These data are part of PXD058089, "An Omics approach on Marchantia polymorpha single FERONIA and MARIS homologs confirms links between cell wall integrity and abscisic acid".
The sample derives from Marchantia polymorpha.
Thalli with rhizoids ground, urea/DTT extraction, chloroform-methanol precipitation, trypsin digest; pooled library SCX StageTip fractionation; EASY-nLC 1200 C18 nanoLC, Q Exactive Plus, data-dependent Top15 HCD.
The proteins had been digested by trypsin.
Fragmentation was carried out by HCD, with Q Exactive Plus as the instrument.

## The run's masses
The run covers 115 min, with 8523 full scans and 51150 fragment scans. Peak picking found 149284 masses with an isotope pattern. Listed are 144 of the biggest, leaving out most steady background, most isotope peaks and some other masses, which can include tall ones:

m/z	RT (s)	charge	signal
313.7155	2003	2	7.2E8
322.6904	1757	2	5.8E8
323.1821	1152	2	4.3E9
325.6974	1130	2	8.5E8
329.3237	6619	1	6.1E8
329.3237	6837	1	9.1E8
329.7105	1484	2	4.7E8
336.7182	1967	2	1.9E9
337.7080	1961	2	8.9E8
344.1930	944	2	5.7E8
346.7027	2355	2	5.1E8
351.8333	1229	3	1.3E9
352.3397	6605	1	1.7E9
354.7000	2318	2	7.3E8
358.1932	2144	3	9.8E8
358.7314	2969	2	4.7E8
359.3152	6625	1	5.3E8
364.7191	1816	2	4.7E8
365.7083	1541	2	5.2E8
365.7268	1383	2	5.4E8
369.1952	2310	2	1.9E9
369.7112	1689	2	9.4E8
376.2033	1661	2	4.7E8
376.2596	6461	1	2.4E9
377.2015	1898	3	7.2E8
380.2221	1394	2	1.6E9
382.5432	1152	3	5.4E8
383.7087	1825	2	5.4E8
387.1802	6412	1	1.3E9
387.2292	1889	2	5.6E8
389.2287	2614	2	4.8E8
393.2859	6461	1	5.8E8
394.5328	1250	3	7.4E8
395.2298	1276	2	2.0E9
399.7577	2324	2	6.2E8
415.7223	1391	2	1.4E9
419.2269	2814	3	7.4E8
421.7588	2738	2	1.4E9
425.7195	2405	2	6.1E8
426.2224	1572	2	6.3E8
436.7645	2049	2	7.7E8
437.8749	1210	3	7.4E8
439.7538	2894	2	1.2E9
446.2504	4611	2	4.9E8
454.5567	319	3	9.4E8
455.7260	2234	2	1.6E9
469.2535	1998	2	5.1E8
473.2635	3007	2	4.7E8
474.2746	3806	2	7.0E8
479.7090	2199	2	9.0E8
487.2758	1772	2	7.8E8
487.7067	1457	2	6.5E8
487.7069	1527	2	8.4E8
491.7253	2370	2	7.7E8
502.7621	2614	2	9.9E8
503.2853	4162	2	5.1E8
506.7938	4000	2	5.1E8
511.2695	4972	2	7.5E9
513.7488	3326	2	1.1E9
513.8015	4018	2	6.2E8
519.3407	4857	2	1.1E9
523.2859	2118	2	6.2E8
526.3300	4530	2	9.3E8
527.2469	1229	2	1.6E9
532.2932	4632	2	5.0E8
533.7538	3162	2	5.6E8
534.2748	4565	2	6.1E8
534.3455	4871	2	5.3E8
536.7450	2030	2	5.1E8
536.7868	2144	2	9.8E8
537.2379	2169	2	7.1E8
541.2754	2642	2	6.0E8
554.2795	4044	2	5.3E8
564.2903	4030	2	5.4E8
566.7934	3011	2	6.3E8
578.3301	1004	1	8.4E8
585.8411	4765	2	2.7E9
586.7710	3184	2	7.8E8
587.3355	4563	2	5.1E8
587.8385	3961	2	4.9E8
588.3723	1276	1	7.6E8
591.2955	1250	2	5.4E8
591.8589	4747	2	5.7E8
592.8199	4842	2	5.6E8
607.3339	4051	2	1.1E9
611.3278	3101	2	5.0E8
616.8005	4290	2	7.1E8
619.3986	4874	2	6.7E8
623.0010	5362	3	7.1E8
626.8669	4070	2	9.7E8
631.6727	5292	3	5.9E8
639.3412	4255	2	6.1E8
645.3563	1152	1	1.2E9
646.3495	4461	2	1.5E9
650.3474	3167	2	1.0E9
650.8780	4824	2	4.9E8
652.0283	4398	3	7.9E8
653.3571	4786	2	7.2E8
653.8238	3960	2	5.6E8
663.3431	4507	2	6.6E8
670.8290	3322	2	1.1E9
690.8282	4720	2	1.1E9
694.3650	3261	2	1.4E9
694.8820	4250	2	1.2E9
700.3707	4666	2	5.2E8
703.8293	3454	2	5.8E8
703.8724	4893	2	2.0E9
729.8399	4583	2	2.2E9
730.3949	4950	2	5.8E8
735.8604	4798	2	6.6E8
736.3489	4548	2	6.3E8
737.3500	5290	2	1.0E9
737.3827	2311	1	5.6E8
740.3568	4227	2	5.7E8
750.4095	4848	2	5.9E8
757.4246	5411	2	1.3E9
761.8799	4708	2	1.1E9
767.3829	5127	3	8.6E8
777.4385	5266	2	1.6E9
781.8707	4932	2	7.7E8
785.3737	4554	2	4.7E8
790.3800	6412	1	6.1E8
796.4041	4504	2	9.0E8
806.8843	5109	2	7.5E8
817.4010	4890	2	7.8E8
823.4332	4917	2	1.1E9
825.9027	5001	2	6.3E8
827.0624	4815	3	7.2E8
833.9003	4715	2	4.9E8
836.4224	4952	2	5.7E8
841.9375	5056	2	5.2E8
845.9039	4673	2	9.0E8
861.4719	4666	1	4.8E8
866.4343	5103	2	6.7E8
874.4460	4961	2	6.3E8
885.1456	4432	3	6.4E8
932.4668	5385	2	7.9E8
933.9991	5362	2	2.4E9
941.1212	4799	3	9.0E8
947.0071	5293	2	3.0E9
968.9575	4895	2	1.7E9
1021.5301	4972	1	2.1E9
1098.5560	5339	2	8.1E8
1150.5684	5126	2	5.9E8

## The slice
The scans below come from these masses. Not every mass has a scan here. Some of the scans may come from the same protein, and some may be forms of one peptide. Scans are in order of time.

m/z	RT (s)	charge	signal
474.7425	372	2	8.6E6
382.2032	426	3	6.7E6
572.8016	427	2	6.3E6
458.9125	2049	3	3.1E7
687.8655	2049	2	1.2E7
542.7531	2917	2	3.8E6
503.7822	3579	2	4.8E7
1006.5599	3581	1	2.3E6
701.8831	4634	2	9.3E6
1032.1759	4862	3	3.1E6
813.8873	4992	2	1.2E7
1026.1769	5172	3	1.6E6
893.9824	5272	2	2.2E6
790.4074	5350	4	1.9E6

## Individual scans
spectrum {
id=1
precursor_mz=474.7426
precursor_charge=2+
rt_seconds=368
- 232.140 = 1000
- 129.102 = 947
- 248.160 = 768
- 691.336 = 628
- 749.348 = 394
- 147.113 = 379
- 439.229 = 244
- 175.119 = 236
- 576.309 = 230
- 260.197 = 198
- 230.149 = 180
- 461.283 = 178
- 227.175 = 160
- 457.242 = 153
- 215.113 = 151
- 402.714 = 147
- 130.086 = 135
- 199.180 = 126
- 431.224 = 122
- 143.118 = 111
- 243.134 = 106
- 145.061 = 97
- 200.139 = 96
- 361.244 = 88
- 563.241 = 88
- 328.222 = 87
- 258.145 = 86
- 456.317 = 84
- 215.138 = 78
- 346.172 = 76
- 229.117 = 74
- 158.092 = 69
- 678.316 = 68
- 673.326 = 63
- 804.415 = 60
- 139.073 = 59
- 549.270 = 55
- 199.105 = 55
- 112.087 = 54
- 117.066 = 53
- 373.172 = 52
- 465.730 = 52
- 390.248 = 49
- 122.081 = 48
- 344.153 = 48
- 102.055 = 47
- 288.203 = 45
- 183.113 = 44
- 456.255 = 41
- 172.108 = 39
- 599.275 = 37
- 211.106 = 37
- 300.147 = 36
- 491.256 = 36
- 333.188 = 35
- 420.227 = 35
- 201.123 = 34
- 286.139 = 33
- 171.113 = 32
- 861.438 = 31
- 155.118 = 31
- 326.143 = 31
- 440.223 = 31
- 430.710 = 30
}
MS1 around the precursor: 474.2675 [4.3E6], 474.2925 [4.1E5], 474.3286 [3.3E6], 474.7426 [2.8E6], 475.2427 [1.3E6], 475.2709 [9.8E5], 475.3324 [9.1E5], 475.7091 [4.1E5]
Peak identities: {"y1": 147.113, "y3": 390.248, "y4": 461.283, "y5": 576.309, "y6": 691.336, "y6++": 346.172, "y7": 804.415, "y7++": 402.714, "y8": 861.438, "y8++": 431.224, "b2": 145.061, "b3": 258.145, "b4": 373.172, "y1-H2O": 129.102, "y1-NH3": 130.086, "y6-H2O": 673.326, "a2": 117.066, "a3": 230.149, "precursor-H2O++": 465.730, "internal GLD": 286.139, "imm. R-NH3": 112.087}
First choice: SGLDDASRK (prob. 0.50) / SGIDDASRK (prob. 0.50)

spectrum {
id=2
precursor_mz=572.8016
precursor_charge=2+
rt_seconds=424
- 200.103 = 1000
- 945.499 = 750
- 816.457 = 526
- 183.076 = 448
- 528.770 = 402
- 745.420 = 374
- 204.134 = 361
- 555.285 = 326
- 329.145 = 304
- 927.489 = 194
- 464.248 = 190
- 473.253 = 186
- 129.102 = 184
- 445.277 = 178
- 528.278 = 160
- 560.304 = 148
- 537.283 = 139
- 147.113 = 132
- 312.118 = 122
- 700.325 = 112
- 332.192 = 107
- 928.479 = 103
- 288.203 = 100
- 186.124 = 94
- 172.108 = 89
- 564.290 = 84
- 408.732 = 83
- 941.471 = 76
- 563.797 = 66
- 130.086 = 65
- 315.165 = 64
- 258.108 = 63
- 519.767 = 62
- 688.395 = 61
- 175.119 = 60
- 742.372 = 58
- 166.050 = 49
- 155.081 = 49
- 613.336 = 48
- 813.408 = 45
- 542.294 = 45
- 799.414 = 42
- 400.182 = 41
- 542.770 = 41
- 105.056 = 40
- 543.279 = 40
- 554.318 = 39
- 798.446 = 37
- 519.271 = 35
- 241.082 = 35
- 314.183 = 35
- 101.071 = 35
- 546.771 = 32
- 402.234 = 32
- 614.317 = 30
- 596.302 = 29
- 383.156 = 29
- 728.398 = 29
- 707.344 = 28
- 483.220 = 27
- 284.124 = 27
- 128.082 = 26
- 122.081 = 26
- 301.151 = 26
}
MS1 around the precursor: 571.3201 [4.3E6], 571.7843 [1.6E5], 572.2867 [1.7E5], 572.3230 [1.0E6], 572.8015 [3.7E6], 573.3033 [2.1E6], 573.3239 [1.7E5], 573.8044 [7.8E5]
Peak identities: {"y1": 147.113, "y2": 204.134, "y3": 332.192, "y4": 445.277, "y5": 560.304, "y6": 688.395, "y7": 745.420, "y8": 816.457, "y8++": 408.732, "y9": 945.499, "y9++": 473.253, "y10++": 537.283, "b2": 200.103, "b3": 329.145, "b4": 400.182, "b7": 700.325, "b8": 813.408, "b9": 941.471, "y1-H2O": 129.102, "y1-NH3": 130.086, "y2-H2O": 186.124, "y3-H2O": 314.183, "y3-NH3": 315.165, "y5-H2O": 542.294, "y5-NH3": 543.279, "y7-NH3": 728.398, "y8-H2O": 798.446, "y9-H2O": 927.489, "y9-NH3": 928.479, "y9-H2O++": 464.248, "y10-H2O++": 528.278, "y10-NH3++": 528.770, "b2-NH3": 183.076, "b3-NH3": 312.118, "b4-NH3": 383.156, "a2": 172.108, "a3": 301.151, "precursor-H2O++": 563.797, "precursor-NH3++": 564.290, "internal QE": 258.108, "imm. Q": 101.071}
First choice: AQEAGKDLQGK (prob. 0.99)

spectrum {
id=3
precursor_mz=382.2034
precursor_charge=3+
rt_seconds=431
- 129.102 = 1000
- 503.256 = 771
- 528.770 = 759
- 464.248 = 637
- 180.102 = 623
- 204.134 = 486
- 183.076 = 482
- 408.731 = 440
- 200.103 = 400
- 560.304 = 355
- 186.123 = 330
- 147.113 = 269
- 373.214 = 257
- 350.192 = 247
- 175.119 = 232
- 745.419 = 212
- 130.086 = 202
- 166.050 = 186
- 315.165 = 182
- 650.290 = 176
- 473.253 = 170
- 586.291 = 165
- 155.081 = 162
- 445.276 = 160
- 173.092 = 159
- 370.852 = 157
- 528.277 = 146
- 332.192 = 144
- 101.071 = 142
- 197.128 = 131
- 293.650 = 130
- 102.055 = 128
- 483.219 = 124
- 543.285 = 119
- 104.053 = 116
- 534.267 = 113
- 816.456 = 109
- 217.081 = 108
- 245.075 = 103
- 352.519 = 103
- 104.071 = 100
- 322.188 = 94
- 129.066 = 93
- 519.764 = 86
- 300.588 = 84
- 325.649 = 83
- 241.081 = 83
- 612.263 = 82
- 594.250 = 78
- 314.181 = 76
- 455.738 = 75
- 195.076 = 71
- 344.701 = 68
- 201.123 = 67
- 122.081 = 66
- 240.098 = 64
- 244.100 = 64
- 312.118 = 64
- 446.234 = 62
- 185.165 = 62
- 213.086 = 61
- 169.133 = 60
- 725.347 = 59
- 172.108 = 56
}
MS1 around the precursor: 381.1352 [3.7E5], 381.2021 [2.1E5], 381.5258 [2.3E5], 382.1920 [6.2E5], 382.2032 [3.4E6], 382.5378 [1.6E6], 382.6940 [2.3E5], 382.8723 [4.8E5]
The same neutral mass as scan 2, at another charge and at about the same time. Recurring here: that scan's y2, y3, y4, y5, y7, y8, y8++ and y9++.
Peak identities: {"y1": 147.113, "y2": 204.134, "y3": 332.192, "y4": 445.276, "y5": 560.304, "y6++": 344.701, "y7": 745.419, "y7++": 373.214, "y8": 816.456, "y8++": 408.731, "y9++": 473.253, "b2": 200.103, "y1-H2O": 129.102, "y1-NH3": 130.086, "y2-H2O": 186.123, "y3-H2O": 314.181, "y3-NH3": 315.165, "y9-H2O++": 464.248, "y10-H2O++": 528.277, "y10-NH3++": 528.770, "b2-NH3": 183.076, "b3-NH3": 312.118, "a2": 172.108, "internal AG": 129.066, "imm. Q": 101.071, "imm. E": 102.055}
First choice: AQEAGKDLQGK (prob. 0.99)

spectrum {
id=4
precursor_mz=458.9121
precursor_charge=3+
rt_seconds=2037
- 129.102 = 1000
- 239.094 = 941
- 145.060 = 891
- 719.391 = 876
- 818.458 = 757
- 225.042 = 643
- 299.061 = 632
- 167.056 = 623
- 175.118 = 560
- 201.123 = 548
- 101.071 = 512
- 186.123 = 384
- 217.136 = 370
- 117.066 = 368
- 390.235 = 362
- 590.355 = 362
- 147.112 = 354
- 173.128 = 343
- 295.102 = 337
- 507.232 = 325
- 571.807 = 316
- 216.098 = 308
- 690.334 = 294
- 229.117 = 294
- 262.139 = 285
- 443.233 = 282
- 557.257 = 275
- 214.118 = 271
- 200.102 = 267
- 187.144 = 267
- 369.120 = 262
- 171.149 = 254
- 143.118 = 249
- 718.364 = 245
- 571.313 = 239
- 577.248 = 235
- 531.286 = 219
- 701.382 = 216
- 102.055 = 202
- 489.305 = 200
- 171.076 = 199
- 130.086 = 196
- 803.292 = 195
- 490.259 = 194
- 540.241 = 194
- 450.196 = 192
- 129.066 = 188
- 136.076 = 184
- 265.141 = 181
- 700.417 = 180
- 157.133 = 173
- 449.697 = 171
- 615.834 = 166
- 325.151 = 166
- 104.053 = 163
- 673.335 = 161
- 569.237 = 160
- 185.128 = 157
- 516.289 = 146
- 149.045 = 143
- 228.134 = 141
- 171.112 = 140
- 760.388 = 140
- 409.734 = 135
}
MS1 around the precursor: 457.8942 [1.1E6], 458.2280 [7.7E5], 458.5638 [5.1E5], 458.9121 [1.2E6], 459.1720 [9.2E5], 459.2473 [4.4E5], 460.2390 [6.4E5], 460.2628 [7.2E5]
Peak identities: {"y1": 147.112, "y2": 262.139, "y3": 390.235, "y4": 489.305, "y5": 590.355, "y6": 719.391, "y7": 818.458, "y7++": 409.734, "y9++": 516.289, "y11++": 615.834, "b2": 145.060, "b3": 216.098, "y1-H2O": 129.102, "y1-NH3": 130.086, "y6-H2O": 701.382, "y10-H2O++": 571.313, "y10-NH3++": 571.807, "b6-NH3": 540.241, "a2": 117.066, "imm. Q": 101.071, "imm. E": 102.055}
First choice: SGAQNVVETVKDK (prob. 0.99)

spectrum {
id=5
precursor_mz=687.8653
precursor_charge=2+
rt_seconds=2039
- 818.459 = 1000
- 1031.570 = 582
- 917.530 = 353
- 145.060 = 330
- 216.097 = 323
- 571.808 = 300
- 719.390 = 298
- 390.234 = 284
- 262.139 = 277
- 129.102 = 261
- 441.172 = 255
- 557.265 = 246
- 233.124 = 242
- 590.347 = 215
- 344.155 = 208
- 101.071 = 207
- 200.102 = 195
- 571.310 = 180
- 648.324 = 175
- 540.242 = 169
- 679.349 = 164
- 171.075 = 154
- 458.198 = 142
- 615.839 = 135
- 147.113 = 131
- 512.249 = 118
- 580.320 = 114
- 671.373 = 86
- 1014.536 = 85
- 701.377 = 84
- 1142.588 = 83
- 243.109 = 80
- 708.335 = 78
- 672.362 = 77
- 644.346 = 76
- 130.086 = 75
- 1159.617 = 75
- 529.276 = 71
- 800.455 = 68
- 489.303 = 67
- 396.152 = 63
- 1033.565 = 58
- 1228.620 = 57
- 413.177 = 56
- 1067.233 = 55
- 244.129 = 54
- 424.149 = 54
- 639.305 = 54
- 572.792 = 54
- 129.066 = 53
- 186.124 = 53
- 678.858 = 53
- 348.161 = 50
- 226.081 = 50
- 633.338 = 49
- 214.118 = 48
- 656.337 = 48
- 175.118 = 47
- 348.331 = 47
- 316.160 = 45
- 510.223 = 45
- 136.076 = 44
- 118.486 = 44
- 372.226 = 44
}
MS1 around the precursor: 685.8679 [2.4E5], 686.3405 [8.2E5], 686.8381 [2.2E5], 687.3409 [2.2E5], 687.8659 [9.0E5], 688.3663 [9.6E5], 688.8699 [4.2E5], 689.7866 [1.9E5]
Same neutral mass as scan 4, at another charge and at about the same time. Shared peaks include that scan's y1, y2, y3, y4, y5, y6, y7 and y11++.
Peak identities: {"y1": 147.113, "y2": 262.139, "y3": 390.234, "y4": 489.303, "y5": 590.347, "y6": 719.390, "y7": 818.459, "y8": 917.530, "y9": 1031.570, "y10": 1159.617, "y10++": 580.320, "y11++": 615.839, "y12++": 644.346, "b2": 145.060, "b3": 216.097, "b4": 344.155, "b5": 458.198, "b6": 557.265, "b7": 656.337, "b12": 1228.620, "y1-H2O": 129.102, "y1-NH3": 130.086, "y2-H2O": 244.129, "y3-H2O": 372.226, "y6-H2O": 701.377, "y7-H2O": 800.455, "y9-NH3": 1014.536, "y10-H2O++": 571.310, "y10-NH3++": 571.808, "b5-NH3": 441.172, "b6-NH3": 540.242, "b7-NH3": 639.305, "a4": 316.160, "precursor-H2O++": 678.858, "precursor-NH3++": 679.349, "internal GA": 129.066, "internal NV-CO": 186.124, "internal AQ": 200.102, "internal NV": 214.118, "internal QN": 243.109, "imm. Q": 101.071}
First choice: SGAQNVVETVKDK (prob. 0.99)

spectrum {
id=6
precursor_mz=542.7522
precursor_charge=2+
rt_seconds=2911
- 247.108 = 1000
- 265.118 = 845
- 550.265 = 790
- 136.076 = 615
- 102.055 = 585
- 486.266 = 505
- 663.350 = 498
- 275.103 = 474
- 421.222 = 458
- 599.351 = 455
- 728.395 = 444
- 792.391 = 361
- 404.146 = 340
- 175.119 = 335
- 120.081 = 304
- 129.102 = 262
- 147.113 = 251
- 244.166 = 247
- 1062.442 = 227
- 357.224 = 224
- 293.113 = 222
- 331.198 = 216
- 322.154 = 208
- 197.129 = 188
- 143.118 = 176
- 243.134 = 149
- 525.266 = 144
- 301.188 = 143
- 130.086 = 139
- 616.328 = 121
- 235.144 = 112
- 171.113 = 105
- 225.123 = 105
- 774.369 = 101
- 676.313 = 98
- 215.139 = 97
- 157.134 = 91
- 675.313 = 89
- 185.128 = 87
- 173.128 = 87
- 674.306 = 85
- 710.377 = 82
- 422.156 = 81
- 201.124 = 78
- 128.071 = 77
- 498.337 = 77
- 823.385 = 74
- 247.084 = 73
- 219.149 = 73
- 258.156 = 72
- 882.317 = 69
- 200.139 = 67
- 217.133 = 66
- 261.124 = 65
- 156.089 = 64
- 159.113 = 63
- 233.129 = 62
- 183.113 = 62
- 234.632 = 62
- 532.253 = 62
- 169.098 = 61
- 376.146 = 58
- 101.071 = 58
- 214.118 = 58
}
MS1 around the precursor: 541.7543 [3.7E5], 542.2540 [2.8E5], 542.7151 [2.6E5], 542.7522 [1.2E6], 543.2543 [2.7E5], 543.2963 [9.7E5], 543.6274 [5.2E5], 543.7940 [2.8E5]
Peak identities: {"y1": 175.119, "y2": 322.154, "y3": 421.222, "y4": 550.265, "y5": 663.350, "y6": 792.391, "b2": 293.113, "b3": 422.156, "y2-CH4SO": 258.156, "y3-CH4SO": 357.224, "y4-CH4SO": 486.266, "y4-H2O": 532.253, "y5-CH4SO": 599.351, "y6-CH4SO": 728.395, "b2-H2O": 275.103, "b3-H2O": 404.146, "a1": 102.055, "a2": 265.118, "internal EL-CO": 215.139, "internal EL-H2O": 225.123, "internal EL": 243.134, "imm. Y": 136.076}
First choice: EYELEVM(ox)R (prob. 0.99)

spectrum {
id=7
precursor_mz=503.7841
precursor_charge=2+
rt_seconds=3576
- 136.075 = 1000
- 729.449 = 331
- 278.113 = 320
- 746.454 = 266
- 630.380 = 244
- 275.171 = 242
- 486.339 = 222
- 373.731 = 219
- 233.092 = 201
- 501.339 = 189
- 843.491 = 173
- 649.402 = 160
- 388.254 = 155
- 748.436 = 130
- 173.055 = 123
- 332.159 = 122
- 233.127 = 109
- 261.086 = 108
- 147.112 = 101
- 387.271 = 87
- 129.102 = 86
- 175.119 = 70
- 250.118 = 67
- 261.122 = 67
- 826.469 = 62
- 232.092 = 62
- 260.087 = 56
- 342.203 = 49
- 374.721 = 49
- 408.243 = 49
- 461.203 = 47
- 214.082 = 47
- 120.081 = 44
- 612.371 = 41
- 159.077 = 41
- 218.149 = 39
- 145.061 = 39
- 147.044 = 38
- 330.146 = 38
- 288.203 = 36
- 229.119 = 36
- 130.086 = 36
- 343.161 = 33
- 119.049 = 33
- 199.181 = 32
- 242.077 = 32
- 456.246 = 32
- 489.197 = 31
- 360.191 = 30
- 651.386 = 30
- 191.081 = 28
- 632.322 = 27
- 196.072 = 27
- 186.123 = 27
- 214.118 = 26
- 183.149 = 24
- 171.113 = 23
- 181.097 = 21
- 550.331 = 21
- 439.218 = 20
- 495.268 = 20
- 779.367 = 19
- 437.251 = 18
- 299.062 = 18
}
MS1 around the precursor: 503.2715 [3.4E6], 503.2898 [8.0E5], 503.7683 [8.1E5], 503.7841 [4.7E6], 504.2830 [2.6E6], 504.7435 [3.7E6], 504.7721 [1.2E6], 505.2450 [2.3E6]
Peak identities: {"y1": 147.112, "y2": 218.149, "y3": 275.171, "y4": 388.254, "y5": 501.339, "y6": 630.380, "y7": 729.449, "y8": 843.491, "b2": 278.113, "y1-H2O": 129.102, "y1-NH3": 130.086, "y6-H2O": 612.371, "y8-NH3": 826.469, "b2-NH3": 261.086, "b4-NH3": 489.197, "a2": 250.118, "precursor-NH3++": 495.268, "internal IG": 171.113, "internal NV-CO": 186.123, "internal NV": 214.118, "internal VE": 229.119, "internal VEL": 342.203, "internal NVE": 343.161, "internal NVEL": 456.246, "imm. Y": 136.075}
First choice: YNVELIGAK (prob. 0.99)

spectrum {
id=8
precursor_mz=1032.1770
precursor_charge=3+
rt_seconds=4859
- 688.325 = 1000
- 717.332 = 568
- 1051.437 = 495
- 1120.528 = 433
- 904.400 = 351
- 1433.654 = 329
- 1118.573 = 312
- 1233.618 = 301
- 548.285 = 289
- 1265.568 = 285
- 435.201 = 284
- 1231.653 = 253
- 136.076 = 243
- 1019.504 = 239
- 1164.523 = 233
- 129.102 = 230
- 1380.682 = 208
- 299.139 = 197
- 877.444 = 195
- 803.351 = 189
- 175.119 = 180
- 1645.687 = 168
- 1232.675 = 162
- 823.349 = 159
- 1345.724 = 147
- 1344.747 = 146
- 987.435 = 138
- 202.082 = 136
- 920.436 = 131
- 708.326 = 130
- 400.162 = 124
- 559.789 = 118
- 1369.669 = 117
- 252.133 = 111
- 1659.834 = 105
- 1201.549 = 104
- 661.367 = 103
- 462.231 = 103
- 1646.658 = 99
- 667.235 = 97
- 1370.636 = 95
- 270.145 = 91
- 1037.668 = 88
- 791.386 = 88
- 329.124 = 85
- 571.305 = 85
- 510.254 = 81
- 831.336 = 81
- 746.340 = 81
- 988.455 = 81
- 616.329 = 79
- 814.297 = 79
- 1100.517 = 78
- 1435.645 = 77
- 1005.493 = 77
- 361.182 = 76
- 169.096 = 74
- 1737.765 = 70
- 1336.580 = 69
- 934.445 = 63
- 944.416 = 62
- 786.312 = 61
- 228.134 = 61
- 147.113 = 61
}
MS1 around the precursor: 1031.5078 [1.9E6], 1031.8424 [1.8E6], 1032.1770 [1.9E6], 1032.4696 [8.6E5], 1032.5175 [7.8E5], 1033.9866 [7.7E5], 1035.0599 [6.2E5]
Peak identities: {"y1": 175.119, "y3": 361.182, "y4": 462.231, "y6": 688.325, "y7": 803.351, "y8": 904.400, "y9": 1051.437, "y10": 1164.523, "y11": 1265.568, "y13": 1433.654, "y13++": 717.332, "b5": 571.305, "b7": 791.386, "b8": 920.436, "b9": 1019.504, "b9++": 510.254, "b10": 1118.573, "b10++": 559.789, "b11": 1231.653, "b11++": 616.329, "b12": 1344.747, "y9-CH4SO": 987.435, "y10-CH4SO": 1100.517, "y13-H2O++": 708.326, "internal PA": 169.096, "internal NS": 202.082, "internal IN": 228.134, "internal PAT-H2O": 252.133, "internal PAT": 270.145, "imm. Y": 136.076}
First choice: ALKEEGYEVVLINSNPATIM(ox)TDPETADR selected as M+2 (prob. 0.95)

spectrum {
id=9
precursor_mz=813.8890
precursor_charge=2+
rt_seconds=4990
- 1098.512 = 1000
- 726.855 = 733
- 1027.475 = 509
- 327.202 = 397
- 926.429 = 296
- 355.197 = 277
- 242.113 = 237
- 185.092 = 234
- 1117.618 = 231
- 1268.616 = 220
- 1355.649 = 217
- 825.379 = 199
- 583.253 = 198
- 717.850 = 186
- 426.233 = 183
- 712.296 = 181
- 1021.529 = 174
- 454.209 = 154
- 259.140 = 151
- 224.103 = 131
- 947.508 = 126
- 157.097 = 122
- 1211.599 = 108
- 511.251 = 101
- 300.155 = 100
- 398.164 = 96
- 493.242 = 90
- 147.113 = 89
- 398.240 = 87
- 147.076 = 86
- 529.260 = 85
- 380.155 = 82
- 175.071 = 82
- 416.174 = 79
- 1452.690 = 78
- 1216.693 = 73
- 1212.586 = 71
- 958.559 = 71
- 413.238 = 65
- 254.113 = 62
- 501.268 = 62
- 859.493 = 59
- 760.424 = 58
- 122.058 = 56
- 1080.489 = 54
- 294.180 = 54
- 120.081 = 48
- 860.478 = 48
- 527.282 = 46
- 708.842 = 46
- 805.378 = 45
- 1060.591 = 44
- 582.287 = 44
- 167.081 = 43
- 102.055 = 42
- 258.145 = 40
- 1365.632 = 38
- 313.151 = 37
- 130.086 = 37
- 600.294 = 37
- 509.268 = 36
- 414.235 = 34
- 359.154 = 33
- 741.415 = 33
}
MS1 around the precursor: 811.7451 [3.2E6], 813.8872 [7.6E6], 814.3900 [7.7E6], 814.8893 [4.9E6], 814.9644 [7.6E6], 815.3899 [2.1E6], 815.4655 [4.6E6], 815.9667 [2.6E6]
Peak identities: {"y1": 147.113, "y2": 294.180, "y3": 454.209, "y4": 583.253, "y5": 712.296, "y6": 825.379, "y7": 926.429, "y8": 1027.475, "y9": 1098.512, "y10": 1211.599, "y11": 1268.616, "y12": 1355.649, "y13": 1452.690, "y13++": 726.855, "b2": 175.071, "b4": 359.154, "b5": 416.174, "b6": 529.260, "b7": 600.294, "y1-NH3": 130.086, "y13-H2O++": 717.850, "b3-H2O": 254.113, "b5-H2O": 398.164, "b6-H2O": 511.251, "b7-H2O": 582.287, "a2": 147.076, "a6": 501.268, "precursor-NH3++": 805.378, "internal SP-CO": 157.097, "internal SP-H2O": 167.081, "internal SP": 185.092, "internal PSG-H2O": 224.103, "internal PSG": 242.113, "internal SGI": 258.145, "internal PSGI": 355.197, "internal PSGIA": 426.233, "internal PSGIAT": 527.282, "imm. E": 102.055, "imm. F": 120.081}
First choice: SSPSGIATTLEEC(cam)FK (prob. 0.99)

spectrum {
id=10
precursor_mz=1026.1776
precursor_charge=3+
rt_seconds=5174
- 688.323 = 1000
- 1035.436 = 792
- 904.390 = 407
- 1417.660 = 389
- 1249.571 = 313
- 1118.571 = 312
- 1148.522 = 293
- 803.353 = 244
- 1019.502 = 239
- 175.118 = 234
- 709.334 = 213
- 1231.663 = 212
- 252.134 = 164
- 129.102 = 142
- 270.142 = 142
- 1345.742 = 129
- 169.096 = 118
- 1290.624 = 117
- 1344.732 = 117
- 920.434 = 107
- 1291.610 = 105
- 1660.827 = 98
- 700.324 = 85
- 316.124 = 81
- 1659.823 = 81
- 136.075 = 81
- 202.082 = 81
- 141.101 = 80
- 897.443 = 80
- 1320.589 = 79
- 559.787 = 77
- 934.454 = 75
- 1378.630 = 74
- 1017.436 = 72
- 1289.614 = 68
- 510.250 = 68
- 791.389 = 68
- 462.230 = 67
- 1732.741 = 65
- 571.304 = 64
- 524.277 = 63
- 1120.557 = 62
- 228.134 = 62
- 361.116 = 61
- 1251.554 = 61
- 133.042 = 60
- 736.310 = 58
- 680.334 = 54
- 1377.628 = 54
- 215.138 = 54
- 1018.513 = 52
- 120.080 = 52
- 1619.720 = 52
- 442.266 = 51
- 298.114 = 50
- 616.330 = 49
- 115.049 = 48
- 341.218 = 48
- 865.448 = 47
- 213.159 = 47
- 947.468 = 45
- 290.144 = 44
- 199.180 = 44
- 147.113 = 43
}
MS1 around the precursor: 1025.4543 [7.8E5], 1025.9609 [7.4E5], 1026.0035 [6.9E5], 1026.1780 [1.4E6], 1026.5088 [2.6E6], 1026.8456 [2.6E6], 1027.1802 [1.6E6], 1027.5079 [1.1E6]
Peak identities: {"y1": 175.118, "y2": 290.144, "y4": 462.230, "y6": 688.323, "y7": 803.353, "y8": 904.390, "y9": 1035.436, "y10": 1148.522, "y11": 1249.571, "y12": 1320.589, "y13": 1417.660, "y13++": 709.334, "b4": 442.266, "b5": 571.304, "b7": 791.389, "b8": 920.434, "b9": 1019.502, "b9++": 510.250, "b10": 1118.571, "b10++": 559.787, "b11": 1231.663, "b11++": 616.330, "b12": 1344.732, "y9-H2O": 1017.436, "y13-H2O++": 700.324, "internal PA-CO": 141.101, "internal PA": 169.096, "internal NS": 202.082, "internal VL": 213.159, "internal TI": 215.138, "internal IN": 228.134, "internal PAT-H2O": 252.134, "internal PAT": 270.142, "internal NSN-H2O": 298.114, "internal NSN": 316.124, "internal LIN": 341.218, "imm. Y": 136.075, "b12 13C": 1345.742}
First choice: ALKEEGYEVVLINSNPATIMTDPETADR (prob. 0.99)

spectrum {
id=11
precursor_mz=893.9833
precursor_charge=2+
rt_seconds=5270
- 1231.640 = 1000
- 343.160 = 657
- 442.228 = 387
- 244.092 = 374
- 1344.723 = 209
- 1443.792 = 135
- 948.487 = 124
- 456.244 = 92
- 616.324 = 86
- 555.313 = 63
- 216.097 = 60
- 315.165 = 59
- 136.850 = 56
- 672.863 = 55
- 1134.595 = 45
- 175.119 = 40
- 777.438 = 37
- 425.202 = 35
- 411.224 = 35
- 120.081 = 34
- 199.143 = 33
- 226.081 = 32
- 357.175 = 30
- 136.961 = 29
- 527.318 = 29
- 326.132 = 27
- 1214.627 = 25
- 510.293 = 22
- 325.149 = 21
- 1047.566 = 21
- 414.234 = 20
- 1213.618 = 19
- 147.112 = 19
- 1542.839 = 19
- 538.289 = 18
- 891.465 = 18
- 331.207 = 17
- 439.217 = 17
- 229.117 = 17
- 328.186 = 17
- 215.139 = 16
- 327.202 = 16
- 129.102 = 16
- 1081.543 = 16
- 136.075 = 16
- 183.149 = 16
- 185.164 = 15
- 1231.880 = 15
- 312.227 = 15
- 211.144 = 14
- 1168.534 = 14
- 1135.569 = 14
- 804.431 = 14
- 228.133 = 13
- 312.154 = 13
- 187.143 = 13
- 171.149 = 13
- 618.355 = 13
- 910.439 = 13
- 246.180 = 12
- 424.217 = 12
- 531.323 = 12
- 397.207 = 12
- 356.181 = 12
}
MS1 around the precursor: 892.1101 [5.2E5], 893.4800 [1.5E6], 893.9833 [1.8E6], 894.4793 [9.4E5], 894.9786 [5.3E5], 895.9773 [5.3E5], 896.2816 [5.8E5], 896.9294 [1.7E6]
Peak identities: {"y1": 175.119, "y3": 331.207, "y5": 531.323, "y6": 618.355, "y7": 804.431, "y8": 891.465, "y9": 948.487, "y11": 1134.595, "y12": 1231.640, "y12++": 616.324, "y13": 1344.723, "y13++": 672.863, "y14": 1443.792, "b2": 244.092, "b3": 343.160, "b4": 442.228, "b5": 555.313, "y12-H2O": 1213.618, "b2-H2O": 226.081, "b3-H2O": 325.149, "b3-NH3": 326.132, "b4-H2O": 424.217, "b4-NH3": 425.202, "b5-NH3": 538.289, "a2": 216.097, "a3": 315.165, "a4": 414.234, "a5": 527.318, "internal VV-CO": 171.149, "internal LP-CO": 183.149, "internal VV": 199.143, "internal LP": 211.144, "internal EV": 229.117, "internal VVL": 312.227, "internal EVV": 328.186, "y12-H2O 13C": 1214.627}
First choice: NEVVLPSVGSWSSLGVR selected as M+1 (prob. 0.99)

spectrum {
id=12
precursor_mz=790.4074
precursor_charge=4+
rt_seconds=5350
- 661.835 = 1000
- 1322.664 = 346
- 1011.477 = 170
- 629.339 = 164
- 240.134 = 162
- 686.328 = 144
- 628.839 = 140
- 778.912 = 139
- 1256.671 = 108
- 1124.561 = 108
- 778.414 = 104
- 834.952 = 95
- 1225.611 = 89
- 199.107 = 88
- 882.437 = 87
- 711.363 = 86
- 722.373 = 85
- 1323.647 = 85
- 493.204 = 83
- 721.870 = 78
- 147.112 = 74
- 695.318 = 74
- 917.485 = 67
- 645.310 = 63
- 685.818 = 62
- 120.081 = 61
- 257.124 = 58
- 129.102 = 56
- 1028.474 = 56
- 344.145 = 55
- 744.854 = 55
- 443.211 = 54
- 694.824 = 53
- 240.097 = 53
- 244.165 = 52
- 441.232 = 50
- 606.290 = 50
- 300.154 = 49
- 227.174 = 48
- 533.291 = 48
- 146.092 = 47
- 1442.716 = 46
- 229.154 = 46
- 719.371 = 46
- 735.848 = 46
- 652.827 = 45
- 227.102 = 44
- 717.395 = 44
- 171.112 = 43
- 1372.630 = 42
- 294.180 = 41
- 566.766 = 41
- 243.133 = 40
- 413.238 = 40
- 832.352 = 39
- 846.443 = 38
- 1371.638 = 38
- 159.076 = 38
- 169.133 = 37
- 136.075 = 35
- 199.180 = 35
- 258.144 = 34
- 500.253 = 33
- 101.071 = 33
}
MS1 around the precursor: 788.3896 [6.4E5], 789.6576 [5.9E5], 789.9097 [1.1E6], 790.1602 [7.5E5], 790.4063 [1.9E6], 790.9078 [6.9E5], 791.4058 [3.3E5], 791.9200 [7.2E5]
Peak identities: -
First choice: none found

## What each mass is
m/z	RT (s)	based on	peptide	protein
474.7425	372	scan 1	SGLDDASRK (I or L uncertain)	Uncharacterized protein (A0A176W6P5)
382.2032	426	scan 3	AQEAGKDLQGK	a variant or close relative of Uncharacterized protein (A0A176W6P5)
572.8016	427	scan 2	AQEAGKDLQGK	a variant or close relative of Uncharacterized protein (A0A176W6P5)
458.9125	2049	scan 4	SGAQNVVETVKDK	Uncharacterized protein (A0A176W6P5)
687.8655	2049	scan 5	SGAQNVVETVKDK	Uncharacterized protein (A0A176W6P5)
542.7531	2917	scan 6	EYELEVM(ox)R	Carbamoyl phosphate synthase arginine-specific large chain, chloroplastic (A0A176WNZ6)
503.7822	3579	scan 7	YNVELIGAK	Carbamoyl phosphate synthase arginine-specific large chain, chloroplastic (A0A176WNZ6)
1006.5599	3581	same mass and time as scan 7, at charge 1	YNVELIGAK	Carbamoyl phosphate synthase arginine-specific large chain, chloroplastic (A0A176WNZ6)
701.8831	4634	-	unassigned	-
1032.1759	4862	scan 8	ALKEEGYEVVLINSNPATIM(ox)TDPETADR selected as M+2	Carbamoyl phosphate synthase arginine-specific large chain, chloroplastic (A0A176WNZ6)
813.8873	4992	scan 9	SSPSGIATTLEEC(cam)FK	Carbamoyl phosphate synthase arginine-specific large chain, chloroplastic (A0A176WNZ6)
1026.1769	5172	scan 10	ALKEEGYEVVLINSNPATIMTDPETADR	Carbamoyl phosphate synthase arginine-specific large chain, chloroplastic (A0A176WNZ6)
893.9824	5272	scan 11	NEVVLPSVGSWSSLGVR selected as M+1	Carbamoyl phosphate synthase arginine-specific large chain, chloroplastic (A0A176WNZ6)
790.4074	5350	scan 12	unassigned	-

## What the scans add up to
- Scans 1, 2, 3, 4 and 5: 3 peptides of Uncharacterized protein (AXG93_638s1200, A0A176W6P5) or of its close relatives.
- Scans 6, 7, 8, 9, 10 and 11: 5 peptides of Carbamoyl phosphate synthase arginine-specific large chain, chloroplastic (AXG93_1587s1090, A0A176WNZ6). These scans cover residues 99-115, 151-178, 226-234, 258-272 and 331-338 of its 1210 residues.